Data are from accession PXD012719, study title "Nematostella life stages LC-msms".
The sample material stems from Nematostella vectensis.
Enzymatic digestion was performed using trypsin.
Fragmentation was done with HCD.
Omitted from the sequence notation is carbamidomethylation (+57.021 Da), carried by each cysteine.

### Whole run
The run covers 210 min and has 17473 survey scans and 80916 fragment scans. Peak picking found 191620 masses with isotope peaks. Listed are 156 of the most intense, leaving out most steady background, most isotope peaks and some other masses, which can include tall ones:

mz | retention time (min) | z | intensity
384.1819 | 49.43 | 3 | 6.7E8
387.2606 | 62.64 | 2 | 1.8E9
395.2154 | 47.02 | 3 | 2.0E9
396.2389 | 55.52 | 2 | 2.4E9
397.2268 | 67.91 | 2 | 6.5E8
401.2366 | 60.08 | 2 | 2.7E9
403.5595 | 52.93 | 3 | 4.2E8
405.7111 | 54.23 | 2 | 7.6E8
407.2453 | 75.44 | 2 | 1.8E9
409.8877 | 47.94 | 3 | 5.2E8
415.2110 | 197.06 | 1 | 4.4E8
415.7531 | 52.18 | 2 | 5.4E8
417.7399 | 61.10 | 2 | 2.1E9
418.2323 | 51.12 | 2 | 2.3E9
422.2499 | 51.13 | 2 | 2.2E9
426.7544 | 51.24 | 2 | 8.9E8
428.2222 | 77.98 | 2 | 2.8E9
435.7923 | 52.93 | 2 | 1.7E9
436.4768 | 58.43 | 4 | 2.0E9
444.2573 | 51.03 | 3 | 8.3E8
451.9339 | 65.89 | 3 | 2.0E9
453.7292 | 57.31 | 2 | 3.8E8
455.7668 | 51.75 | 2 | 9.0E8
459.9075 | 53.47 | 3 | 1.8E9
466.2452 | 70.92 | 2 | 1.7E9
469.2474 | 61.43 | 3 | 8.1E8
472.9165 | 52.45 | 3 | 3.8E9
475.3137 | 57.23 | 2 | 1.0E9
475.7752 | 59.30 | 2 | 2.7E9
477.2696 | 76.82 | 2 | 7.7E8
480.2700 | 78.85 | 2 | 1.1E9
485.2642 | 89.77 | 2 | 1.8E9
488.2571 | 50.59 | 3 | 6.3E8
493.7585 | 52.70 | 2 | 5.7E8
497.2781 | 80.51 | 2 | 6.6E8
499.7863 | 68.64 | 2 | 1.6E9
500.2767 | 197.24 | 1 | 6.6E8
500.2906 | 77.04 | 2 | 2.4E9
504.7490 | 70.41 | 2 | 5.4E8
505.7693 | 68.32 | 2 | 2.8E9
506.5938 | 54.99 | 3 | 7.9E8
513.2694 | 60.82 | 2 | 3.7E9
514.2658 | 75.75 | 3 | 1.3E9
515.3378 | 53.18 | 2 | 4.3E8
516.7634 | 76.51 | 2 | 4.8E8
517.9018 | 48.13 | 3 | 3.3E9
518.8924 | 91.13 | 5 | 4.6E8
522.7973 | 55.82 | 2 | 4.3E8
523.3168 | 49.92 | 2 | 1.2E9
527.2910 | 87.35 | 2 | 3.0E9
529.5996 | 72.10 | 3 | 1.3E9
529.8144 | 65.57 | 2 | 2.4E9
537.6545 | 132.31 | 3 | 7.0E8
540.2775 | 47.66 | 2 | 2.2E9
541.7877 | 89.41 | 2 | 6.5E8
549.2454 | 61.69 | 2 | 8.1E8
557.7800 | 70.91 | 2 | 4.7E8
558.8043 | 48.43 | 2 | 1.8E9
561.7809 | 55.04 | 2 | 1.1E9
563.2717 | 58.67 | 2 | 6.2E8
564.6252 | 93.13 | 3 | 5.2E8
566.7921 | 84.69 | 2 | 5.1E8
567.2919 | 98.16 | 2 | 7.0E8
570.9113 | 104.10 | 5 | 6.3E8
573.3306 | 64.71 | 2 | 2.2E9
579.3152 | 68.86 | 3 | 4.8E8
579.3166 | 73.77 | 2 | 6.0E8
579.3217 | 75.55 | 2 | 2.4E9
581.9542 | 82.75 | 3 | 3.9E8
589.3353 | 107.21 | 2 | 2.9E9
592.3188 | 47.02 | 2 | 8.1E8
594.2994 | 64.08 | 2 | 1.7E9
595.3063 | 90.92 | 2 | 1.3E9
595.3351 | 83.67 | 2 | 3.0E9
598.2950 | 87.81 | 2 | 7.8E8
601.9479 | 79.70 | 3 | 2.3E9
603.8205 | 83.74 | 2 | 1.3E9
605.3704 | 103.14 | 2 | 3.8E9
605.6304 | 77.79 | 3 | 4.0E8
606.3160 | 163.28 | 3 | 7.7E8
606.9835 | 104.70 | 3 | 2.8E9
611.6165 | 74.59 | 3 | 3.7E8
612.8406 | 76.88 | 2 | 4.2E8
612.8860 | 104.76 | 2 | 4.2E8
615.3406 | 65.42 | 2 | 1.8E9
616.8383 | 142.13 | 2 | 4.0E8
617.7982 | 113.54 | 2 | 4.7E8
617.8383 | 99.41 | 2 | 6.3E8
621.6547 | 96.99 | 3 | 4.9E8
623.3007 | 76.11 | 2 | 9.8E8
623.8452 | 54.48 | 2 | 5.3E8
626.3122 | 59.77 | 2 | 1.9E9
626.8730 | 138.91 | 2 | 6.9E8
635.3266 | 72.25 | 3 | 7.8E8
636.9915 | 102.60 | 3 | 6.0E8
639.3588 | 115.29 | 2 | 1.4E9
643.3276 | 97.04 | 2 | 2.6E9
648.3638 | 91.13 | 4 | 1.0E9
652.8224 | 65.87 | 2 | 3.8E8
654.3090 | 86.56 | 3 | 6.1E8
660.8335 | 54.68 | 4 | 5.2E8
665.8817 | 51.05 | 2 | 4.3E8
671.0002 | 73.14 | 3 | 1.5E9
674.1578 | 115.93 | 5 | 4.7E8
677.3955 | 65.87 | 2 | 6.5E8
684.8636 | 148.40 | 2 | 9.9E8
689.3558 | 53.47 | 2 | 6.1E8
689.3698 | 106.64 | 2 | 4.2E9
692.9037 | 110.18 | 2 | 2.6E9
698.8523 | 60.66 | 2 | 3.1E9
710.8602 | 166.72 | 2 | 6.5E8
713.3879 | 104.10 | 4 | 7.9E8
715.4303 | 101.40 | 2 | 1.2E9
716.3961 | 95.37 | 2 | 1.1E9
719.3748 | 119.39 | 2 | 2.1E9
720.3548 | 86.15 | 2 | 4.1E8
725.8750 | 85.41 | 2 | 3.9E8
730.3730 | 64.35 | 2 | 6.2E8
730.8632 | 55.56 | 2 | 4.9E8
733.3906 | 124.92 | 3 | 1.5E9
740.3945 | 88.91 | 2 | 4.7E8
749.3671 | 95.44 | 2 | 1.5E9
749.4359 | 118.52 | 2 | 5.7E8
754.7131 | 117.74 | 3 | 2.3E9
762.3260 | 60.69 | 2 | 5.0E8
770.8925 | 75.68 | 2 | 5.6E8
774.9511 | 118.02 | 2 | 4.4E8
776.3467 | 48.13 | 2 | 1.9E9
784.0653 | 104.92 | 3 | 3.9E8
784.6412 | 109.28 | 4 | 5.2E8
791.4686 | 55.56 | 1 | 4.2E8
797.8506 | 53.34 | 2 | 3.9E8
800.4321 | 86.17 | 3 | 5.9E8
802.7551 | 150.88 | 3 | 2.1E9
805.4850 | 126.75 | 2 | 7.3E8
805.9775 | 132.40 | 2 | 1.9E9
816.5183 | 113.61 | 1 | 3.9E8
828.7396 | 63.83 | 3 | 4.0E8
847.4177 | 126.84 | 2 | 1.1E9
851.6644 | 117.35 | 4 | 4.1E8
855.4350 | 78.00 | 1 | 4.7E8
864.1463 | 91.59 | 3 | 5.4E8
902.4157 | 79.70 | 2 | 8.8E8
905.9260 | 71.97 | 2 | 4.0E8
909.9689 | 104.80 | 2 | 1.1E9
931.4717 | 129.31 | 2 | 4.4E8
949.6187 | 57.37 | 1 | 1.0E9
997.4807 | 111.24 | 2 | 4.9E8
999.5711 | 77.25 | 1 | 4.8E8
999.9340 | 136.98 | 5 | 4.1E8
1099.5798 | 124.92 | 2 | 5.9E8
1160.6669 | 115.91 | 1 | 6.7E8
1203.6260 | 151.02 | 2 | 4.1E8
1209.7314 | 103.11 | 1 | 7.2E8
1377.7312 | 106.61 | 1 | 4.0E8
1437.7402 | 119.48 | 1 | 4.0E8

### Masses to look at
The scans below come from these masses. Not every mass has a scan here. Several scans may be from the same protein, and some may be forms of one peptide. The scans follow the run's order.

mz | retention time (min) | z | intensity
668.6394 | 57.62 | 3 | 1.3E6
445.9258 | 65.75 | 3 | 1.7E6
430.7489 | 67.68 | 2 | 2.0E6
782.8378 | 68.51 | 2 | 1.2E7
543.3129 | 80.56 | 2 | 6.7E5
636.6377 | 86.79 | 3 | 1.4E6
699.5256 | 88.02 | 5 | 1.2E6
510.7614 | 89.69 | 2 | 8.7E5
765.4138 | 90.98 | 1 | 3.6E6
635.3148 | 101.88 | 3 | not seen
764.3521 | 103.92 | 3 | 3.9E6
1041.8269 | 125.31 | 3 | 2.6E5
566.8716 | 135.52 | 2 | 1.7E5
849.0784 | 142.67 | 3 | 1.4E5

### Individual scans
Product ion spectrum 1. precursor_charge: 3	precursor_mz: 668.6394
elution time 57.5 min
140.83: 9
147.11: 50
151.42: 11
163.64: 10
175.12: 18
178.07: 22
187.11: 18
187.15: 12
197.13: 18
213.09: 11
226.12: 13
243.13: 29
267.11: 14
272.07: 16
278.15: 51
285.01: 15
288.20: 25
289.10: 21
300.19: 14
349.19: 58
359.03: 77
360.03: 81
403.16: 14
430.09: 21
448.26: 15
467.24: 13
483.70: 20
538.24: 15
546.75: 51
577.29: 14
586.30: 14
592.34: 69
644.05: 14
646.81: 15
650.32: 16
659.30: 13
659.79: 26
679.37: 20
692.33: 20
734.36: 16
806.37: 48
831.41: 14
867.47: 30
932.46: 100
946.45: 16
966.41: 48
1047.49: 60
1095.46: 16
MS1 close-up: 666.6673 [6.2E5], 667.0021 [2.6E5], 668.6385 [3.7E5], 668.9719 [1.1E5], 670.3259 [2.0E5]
Candidate: LLHEVSTEECNDEVAMK
ID confidence: secure, 99%
Alternatives: nothing close
Protein: UBX domain-containing protein (NEMVEDRAFT_v1g236653, A7RUJ0)
Identified fragments: 592.34 b5 | 349.19 y3 | 278.15 y2 | 147.11 y1 | 966.41 y8 | 806.37 y7 | 692.33 y6 | 679.37 b6 | 483.70 y8 2+ | 1095.46 y9 | 448.26 y4 | 577.29 y5

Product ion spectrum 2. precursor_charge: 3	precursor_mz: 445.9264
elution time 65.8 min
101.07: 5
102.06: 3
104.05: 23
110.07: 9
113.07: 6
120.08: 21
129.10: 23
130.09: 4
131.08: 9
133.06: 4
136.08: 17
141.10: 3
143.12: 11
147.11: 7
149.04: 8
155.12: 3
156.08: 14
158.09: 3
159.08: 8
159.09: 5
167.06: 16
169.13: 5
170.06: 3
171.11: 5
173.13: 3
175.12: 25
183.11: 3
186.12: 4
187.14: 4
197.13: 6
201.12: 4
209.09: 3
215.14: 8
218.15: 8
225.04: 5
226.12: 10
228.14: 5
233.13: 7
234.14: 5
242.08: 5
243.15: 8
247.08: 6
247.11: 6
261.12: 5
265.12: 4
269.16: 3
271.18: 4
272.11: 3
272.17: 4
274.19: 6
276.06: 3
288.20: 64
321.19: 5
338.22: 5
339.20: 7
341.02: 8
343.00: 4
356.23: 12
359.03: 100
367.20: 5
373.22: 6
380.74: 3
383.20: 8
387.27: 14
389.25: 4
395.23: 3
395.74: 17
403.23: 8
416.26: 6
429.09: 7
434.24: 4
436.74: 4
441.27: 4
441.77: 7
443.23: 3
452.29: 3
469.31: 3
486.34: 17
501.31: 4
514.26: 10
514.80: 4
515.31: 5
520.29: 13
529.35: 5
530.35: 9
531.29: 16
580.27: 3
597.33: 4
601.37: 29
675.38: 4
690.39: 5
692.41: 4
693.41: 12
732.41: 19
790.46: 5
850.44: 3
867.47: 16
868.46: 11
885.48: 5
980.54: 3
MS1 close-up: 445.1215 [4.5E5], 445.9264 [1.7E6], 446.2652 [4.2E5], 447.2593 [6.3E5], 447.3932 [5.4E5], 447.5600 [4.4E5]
Candidate: unidentified

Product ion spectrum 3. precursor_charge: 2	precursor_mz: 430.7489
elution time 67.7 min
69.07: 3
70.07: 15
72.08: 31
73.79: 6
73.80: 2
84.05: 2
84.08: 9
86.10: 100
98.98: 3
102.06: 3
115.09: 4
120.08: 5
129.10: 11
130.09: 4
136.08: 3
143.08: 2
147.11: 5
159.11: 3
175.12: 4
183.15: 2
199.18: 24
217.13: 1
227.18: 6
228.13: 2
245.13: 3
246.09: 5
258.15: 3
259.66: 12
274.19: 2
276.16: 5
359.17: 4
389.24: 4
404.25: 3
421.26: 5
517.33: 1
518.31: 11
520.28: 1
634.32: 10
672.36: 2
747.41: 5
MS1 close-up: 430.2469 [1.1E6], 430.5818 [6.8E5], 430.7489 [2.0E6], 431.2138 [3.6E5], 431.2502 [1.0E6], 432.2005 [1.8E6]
Candidate: ILNMLEK
ID confidence: secure, 99%
Alternatives: nothing close
Protein: rRNA-processing protein EFG1 (NEMVEDRAFT_v1g248502, A7T1E9)
Identified fragments: 86.10 imm(L/I) | 199.18 a2 | 129.10 y1-H2O | 634.32 y5 | 84.08 imm(K-NH3) | 227.18 b2 | 147.11 y1 | 747.41 y6 | 246.09 internal-NM | 276.16 y2 | 359.17 internal-LNM | 389.24 y3 | 130.09 y1-NH3 | 258.15 y2-H2O | 102.06 imm(E) | 84.05 imm(E-H2O) | 228.13 internal-LN | 520.28 y4

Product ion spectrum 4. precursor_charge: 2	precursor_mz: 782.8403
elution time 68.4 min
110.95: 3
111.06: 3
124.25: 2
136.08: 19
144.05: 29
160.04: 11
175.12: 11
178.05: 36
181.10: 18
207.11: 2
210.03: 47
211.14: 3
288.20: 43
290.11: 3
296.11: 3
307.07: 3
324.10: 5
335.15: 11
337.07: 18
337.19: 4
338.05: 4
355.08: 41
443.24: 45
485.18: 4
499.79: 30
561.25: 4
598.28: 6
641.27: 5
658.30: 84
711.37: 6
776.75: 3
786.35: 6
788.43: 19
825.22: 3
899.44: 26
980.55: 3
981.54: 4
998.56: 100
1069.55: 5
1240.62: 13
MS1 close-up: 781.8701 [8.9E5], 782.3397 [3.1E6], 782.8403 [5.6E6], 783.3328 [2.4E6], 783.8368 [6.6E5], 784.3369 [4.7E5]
Candidate: unknown

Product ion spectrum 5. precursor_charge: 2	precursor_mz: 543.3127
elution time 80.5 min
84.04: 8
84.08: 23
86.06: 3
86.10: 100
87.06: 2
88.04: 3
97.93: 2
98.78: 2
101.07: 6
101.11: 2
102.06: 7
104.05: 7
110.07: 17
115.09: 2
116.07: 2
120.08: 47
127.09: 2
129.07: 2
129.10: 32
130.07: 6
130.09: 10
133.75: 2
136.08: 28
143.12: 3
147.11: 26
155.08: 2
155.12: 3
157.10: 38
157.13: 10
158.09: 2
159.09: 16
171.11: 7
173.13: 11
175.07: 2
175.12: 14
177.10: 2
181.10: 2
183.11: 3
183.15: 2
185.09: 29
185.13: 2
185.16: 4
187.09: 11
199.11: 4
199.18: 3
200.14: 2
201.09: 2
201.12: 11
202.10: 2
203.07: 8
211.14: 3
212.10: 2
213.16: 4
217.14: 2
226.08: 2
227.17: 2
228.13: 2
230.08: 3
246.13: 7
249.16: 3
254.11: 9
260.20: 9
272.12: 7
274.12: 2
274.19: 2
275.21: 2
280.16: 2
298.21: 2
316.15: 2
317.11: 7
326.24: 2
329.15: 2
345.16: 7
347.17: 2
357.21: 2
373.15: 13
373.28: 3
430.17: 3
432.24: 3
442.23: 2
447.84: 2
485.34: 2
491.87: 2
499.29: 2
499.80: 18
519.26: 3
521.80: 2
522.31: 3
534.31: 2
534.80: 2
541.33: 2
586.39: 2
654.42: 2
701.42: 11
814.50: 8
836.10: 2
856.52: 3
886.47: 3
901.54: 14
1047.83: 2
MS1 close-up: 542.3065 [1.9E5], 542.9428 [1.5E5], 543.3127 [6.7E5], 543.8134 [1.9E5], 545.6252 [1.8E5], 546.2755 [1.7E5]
Candidate: SPSIDNVLLK
ID confidence: secure, 99%
Alternatives: nothing close
Protein: Myotubularin phosphatase domain-containing protein (NEMVEDRAFT_v1g173464, A7SR96)
Identified fragments: 86.10 imm(L/I) | 157.10 a2 | 129.10 y1-H2O | 185.09 b2 | 147.11 y1 | 84.08 imm(K-NH3) | 499.80 y9 2+ | 901.54 y8 | 701.42 y6 | 130.09 y1-NH3 | 260.20 y2 | 254.11 b3-H2O | 814.50 y7 | 272.12 b3 | 373.28 y3 | 88.04 imm(D) | 442.23 internal-IDNV | 87.06 imm(N) | 534.80 p-NH3 2+ | 586.39 y5 | 326.24 internal-VLL | 316.15 internal-SID | 101.11 imm(K) | 329.15 internal-DNV | 534.31 p-H2O 2+

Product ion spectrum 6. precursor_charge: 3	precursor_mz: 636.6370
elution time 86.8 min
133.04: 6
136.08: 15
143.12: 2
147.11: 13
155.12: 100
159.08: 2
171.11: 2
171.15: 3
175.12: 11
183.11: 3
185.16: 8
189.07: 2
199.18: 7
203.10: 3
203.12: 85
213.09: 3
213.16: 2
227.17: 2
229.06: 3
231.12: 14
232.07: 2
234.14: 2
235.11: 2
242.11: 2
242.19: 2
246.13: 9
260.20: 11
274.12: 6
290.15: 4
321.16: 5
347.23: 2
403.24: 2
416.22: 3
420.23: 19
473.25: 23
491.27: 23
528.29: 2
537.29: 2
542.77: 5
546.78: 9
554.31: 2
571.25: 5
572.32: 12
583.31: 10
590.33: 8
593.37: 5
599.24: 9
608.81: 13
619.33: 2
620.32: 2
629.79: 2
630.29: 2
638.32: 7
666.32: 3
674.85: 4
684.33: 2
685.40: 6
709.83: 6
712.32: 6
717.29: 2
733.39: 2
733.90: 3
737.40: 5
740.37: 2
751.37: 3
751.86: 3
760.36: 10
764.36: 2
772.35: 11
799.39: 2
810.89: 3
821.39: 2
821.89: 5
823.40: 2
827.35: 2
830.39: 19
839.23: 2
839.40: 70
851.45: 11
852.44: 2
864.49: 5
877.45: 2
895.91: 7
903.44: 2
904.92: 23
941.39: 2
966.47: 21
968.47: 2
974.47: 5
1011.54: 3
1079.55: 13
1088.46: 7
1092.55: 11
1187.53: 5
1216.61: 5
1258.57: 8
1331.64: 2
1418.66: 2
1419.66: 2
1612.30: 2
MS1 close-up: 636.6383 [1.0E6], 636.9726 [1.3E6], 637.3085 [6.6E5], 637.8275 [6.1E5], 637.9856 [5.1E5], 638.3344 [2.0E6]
Candidate: VMGTTSDHIDNFVACLK
ID confidence: secure, 99%
Alternatives: nothing close
Protein: Pyridoxal-dependent decarboxylase domain-containing protein 1 (NEMVEDRAFT_v1g222446, A7T539)
Identified fragments: 203.12 a2 | 839.40 y15 2+ | 904.92 y16 2+ | 491.27 y4 | 966.47 y8 | 420.23 y3 | 830.39 y15-H2O 2+ | 231.12 b2 | 1079.55 y9 | 147.11 y1 | 608.81 y10 2+ | 260.20 y2 | 851.45 y7 | 760.36 y13 2+ | 246.13 internal-CL-CO | 590.33 y5 | 895.91 y16-H2O 2+ | 709.83 y12 2+ | 133.04 imm(C(cam)) | 274.12 internal-CL | 1216.61 y10 | 737.40 y6 | 666.32 y11 2+ | 751.86 y13-NH3 2+ | 810.89 y14 2+ | 203.10 internal-TT | 143.12 internal-VA-CO | 1331.64 y11 | 159.08 internal-GT | 232.07 internal-AC | 242.19 y2-H2O | 189.07 internal-MG | 171.11 internal-VA

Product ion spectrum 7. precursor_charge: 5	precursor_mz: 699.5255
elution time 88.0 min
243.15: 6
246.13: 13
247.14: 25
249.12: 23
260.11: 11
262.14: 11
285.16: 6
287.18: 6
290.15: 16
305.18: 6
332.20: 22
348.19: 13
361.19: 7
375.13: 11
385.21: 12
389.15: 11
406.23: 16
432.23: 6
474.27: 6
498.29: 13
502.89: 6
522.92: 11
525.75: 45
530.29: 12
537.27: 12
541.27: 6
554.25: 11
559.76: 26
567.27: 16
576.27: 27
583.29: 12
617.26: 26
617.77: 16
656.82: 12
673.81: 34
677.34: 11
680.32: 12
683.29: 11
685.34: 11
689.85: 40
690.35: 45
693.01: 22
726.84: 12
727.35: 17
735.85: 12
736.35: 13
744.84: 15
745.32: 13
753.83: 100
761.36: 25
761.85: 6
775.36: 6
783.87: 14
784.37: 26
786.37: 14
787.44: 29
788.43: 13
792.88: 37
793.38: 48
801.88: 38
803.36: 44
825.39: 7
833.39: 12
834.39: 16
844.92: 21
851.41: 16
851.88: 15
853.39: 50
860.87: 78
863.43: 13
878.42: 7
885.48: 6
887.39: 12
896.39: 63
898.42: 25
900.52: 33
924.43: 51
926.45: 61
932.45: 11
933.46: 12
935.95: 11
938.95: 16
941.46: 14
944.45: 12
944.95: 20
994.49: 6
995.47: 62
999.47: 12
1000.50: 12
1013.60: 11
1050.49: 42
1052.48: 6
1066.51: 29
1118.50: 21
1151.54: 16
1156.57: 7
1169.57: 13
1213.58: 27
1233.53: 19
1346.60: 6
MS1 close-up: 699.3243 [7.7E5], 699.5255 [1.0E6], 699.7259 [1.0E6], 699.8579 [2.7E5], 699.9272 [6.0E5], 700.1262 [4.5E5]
Candidate: EFGGGHIKDELFGTNVADVCLDGYHSHMTSAK isolated at M+1
ID confidence: probable, 90%
Alternatives: nothing close
Protein: ADF-H domain-containing protein (NEMVEDRAFT_v1g181605, A7RT59)
Identified fragments: 753.83 y13 2+ | 860.87 y15 2+ | 896.39 y16 2+ | 924.43 b9-NH3 | 793.38 b15-NH3 2+ | 803.36 y14 2+ | 801.88 b15 2+ | 792.88 b15-H2O 2+ | 673.81 y12 2+ | 559.76 y10 2+ | 898.42 y8 | 761.36 y7 | 249.12 a2 | 1118.50 y10 | 944.95 b18 2+ iso1 | 1233.53 y11 | 406.23 y4 | 851.41 b16 2+ | 736.35 b14-NH3 2+ | 745.32 y13-NH3 2+ | 944.45 b18 2+ | 537.27 y5 | 385.21 internal-VADV | 583.29 b11-H2O 2+ | 887.39 y16-H2O 2+ | 735.85 b14-H2O 2+ | 656.82 b12-H2O 2+ | 680.32 b7-H2O | 935.95 b18-NH3 2+ | 389.15 internal-CLD | 685.34 b13-H2O 2+ | 260.11 internal-VC | 375.13 internal-DVC | 878.42 b17-NH3 2+ | 1052.48 b10-H2O | 502.89 y13 3+ | 287.18 y3-H2O | 285.16 internal-NVA | 1346.60 y12 | 305.18 y3

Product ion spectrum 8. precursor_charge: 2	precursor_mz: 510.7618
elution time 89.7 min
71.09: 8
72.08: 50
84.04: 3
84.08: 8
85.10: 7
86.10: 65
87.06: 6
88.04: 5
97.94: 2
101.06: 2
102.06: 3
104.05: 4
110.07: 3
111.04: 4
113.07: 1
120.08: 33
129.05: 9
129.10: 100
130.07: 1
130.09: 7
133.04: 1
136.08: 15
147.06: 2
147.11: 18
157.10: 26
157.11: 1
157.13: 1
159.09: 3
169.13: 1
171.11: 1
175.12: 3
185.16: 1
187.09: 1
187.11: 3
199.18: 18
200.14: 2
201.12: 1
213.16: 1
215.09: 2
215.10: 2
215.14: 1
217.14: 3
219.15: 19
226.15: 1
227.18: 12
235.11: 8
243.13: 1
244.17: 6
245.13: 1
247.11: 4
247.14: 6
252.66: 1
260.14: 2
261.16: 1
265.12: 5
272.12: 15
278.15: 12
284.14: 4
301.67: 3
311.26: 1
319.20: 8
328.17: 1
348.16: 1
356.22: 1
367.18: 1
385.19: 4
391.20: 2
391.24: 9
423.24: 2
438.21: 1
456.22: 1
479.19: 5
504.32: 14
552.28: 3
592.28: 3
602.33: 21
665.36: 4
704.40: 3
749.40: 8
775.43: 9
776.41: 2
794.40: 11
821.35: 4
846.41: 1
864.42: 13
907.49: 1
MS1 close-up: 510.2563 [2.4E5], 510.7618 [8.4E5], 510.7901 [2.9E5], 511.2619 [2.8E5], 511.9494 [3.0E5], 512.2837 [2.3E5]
Candidate: GVDFPWTAK
ID confidence: secure, 99%
Alternatives: nothing close
Protein: Amine oxidase domain-containing protein (NEMVEDRAFT_v1g211951, A7SGJ0)
Identified fragments: 129.10 a2 | 72.08 imm(V) | 120.08 imm(F) | 157.10 b2 | 602.33 y5 | 147.11 y1 | 272.12 b3 | 864.42 y7 | 319.20 y3 | 749.40 y6 | 84.08 imm(K-NH3) | 130.09 y1-NH3 | 88.04 imm(D) | 284.14 internal-PW | 385.19 internal-PWT | 159.09 imm(W) | 301.67 y5 2+ | 187.11 internal-VD-CO | 215.10 internal-VD | 200.14 y2-H2O | 456.22 internal-PWTA | 201.12 y2-NH3 | 367.18 internal-PWT-H2O | 245.13 internal-FP | 846.41 y7-H2O

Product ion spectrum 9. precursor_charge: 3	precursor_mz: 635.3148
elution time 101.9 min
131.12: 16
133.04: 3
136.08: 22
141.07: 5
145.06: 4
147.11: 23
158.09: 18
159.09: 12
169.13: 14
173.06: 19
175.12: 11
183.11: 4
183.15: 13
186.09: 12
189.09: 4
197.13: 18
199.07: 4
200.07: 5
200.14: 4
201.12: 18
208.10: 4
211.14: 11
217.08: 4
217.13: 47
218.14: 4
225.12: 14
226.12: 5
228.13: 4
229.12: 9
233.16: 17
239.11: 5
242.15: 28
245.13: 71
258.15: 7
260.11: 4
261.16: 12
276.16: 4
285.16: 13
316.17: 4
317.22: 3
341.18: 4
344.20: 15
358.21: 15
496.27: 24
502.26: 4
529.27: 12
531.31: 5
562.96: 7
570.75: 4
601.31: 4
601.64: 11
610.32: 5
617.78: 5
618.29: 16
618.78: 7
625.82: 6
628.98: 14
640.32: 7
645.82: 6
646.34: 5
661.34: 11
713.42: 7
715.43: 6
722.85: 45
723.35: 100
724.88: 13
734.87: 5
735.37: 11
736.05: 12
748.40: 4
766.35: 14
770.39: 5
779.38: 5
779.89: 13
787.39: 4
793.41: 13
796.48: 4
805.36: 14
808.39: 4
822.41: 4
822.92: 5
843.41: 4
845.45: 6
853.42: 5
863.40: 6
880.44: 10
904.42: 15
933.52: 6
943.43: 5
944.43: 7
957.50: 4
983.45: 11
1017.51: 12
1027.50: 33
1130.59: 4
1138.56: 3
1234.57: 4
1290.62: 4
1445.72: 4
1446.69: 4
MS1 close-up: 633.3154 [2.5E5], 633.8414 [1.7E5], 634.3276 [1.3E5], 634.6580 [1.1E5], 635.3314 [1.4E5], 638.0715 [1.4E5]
Candidate: NAVESICLLVQDYHSR
ID confidence: secure, 99%
Alternatives: nothing close
Protein: Armadillo repeat-containing protein 3 (NEMVEDRAFT_v1g244371, A7SCU6)
Identified fragments: 245.13 y2-NH3 | 136.08 imm(Y) | 158.09 a2 | 904.42 y7 | 805.36 y6 | 285.16 b3 | 1017.51 y8 | 186.09 b2 | 175.12 y1 | 645.82 y10 2+ | 1290.62 y10 | 1130.59 y9 | 133.04 imm(C(cam))

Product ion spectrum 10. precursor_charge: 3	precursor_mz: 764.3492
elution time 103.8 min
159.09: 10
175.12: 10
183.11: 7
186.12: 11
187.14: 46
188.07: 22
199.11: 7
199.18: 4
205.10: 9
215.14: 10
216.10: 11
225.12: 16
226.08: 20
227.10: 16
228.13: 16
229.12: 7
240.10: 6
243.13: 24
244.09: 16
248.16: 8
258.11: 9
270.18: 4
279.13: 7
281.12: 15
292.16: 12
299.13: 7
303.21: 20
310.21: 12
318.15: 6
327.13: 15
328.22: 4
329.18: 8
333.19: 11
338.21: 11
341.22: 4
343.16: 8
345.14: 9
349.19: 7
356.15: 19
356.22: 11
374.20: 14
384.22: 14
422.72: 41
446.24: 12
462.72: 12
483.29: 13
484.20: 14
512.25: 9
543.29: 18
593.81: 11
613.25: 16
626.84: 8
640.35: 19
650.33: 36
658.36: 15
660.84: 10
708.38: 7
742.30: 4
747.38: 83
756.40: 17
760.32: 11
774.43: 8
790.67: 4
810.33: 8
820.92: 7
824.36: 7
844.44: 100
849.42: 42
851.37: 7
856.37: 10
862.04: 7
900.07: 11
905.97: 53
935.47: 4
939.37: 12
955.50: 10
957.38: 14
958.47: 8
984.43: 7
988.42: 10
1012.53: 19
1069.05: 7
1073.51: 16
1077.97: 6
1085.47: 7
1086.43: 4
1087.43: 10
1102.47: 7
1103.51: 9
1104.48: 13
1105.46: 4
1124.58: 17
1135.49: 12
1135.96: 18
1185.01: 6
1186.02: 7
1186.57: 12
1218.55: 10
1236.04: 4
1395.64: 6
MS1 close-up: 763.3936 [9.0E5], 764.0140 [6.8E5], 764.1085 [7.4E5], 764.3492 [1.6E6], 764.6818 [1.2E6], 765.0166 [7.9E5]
Candidate: ENTPEEQEFLDNPPPGYKW isolated at M+1
ID confidence: secure, 99%
Alternatives: nothing close
Protein: DUF924-domain-containing protein (NEMVEDRAFT_v1g214160, A7SLK6)
Identified fragments: 844.44 y7 | 747.38 y6 | 422.72 y7 2+ | 650.33 y5 | 226.08 b2-H2O | 640.35 internal-PPPGYK | 356.15 internal-PEE | 543.29 internal-PPGYK | 1073.51 y9 | 613.25 internal-PEEQE | 244.09 b2 | 327.13 b3-H2O | 484.20 internal-PEEQ | 374.20 y6 2+ | 957.38 b8 | 939.37 b8-H2O | 292.16 internal-PPP | 446.24 internal-PGYK | 760.32 internal-PEEQEF | 216.10 a2 | 333.19 y2 | 1087.43 b9-H2O iso1 | 159.09 imm(W) | 205.10 y1 | 512.25 internal-PPPGY | 345.14 b3 | 958.47 y8 | 810.33 b7-H2O | 343.16 internal-LDN | 349.19 internal-GYK | 318.15 internal-PGY | 1086.43 b9-H2O

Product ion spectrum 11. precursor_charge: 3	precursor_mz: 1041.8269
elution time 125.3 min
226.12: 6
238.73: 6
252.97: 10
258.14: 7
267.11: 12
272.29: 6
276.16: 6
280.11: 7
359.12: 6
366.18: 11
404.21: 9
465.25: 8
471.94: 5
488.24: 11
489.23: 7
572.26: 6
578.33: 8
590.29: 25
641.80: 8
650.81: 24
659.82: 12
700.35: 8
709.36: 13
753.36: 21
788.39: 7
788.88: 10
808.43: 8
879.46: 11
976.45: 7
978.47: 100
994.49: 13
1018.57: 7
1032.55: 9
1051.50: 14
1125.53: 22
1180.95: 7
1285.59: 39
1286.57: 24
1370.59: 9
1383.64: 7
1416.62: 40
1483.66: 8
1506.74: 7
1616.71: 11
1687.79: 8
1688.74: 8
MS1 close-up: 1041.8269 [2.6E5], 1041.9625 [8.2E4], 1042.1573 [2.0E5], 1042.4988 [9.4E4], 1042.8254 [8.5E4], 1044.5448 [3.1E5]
Candidate: EHVVITEADGPSTVASLMCFPQYWQEK isolated at M+1
ID confidence: secure, 99%
Alternatives: nothing close
Protein: Pyridoxal-dependent decarboxylase domain-containing protein 1 (NEMVEDRAFT_v1g222446, A7T539)
Identified fragments: 978.47 y7 | 1416.62 y10 | 590.29 y4 | 1125.53 y8 | 753.36 y5 | 1051.50 b10 | 994.49 b9 | 709.36 b14-H2O 2+ | 659.82 b13-H2O 2+ | 267.11 b2 | 1616.71 y12 | 366.18 b3 | 879.46 b8 | 788.88 b16-H2O 2+ iso1 | 404.21 y3 | 1687.79 y13 | 808.43 b7 | 465.25 b4 | 578.33 b5 | 1506.74 b15 | 788.39 b16-H2O 2+ | 258.14 y2-H2O | 276.16 y2 | 226.12 internal-PQ

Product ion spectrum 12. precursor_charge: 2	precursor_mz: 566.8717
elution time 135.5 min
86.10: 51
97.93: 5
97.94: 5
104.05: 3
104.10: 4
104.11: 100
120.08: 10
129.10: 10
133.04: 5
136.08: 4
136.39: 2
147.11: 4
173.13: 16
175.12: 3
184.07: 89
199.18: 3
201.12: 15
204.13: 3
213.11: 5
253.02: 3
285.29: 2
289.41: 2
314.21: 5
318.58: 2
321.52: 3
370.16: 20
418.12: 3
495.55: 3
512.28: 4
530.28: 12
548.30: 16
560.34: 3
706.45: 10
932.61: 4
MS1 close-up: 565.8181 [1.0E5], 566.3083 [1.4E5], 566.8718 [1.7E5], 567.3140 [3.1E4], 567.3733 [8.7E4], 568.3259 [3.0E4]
Candidate: SLLLLGYLLK
ID confidence: probable, 90%
Alternatives: nothing close
Protein: ENTH domain-containing protein (NEMVEDRAFT_v1g82777, A7RIC8)
Identified fragments: 86.10 imm(L/I) | 173.13 a2 | 201.12 b2 | 129.10 y1-H2O | 706.45 y6 | 314.21 b3 | 136.08 imm(Y) | 932.61 y8 | 147.11 y1

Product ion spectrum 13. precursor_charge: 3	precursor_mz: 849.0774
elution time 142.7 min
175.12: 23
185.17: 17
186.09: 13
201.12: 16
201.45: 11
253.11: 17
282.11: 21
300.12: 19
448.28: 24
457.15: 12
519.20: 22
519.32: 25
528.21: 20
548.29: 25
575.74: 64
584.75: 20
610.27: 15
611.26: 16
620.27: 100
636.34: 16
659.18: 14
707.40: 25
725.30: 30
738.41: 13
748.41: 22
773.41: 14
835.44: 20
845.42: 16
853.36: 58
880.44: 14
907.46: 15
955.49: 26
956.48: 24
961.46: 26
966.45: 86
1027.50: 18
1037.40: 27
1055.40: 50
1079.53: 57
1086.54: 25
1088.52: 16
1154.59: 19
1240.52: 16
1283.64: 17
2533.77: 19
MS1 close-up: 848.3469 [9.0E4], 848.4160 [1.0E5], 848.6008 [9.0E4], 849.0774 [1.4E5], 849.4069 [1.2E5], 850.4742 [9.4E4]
Candidate: HWEEDADATLALIILQDQFCR isolated at M+1
ID confidence: probable, 90%
Alternatives: nothing close
Protein: DUF924-domain-containing protein (NEMVEDRAFT_v1g214160, A7SLK6)
Identified fragments: 620.27 b11 2+ | 966.45 y7 | 575.74 b10-H2O 2+ | 853.36 y6 | 1079.53 y8 | 1055.40 b9 | 725.30 y5 | 1037.40 b9-H2O | 175.12 y1 | 519.20 b9-H2O 2+ | 528.21 b9 2+ | 584.75 b10 2+ | 611.26 b11-H2O 2+ | 610.27 y4

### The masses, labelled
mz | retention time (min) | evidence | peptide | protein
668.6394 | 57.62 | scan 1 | LLHEVSTEECNDEVAMK | UBX domain-containing protein (A7RUJ0)
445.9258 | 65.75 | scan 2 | no label | -
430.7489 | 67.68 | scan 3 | ILNMLEK | rRNA-processing protein EFG1 (A7T1E9)
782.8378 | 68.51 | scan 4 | no label | -
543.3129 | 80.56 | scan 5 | SPSIDNVLLK | Myotubularin phosphatase domain-containing protein (A7SR96)
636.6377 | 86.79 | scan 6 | VMGTTSDHIDNFVACLK | Pyridoxal-dependent decarboxylase domain-containing protein 1 (A7T539)
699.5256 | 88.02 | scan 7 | EFGGGHIKDELFGTNVADVCLDGYHSHMTSAK isolated at M+1 | ADF-H domain-containing protein (A7RT59)
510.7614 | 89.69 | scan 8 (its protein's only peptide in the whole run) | GVDFPWTAK | Amine oxidase domain-containing protein (A7SGJ0) (rests on one peptide)
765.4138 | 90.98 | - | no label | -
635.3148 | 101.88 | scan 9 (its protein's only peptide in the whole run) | NAVESICLLVQDYHSR | Armadillo repeat-containing protein 3 (A7SCU6) (rests on one peptide)
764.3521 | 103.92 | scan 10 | ENTPEEQEFLDNPPPGYKW isolated at M+1 | DUF924-domain-containing protein (A7SLK6)
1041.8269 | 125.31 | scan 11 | EHVVITEADGPSTVASLMCFPQYWQEK isolated at M+1 | Pyridoxal-dependent decarboxylase domain-containing protein 1 (A7T539)
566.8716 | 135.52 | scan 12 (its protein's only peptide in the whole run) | SLLLLGYLLK | ENTH domain-containing protein (A7RIC8) (rests on one peptide)
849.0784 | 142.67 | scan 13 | HWEEDADATLALIILQDQFCR isolated at M+1 | DUF924-domain-containing protein (A7SLK6)

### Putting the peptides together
- Scans 6 and 11: 2 peptides of Pyridoxal-dependent decarboxylase domain-containing protein 1 (NEMVEDRAFT_v1g222446, A7T539). These scans cover residues 103-119 and 143-169 of its 359 residues.
- Scans 10 and 13: 2 peptides of DUF924-domain-containing protein (NEMVEDRAFT_v1g214160, A7SLK6). These scans cover residues 108-128 and 236-254 of its 254 residues.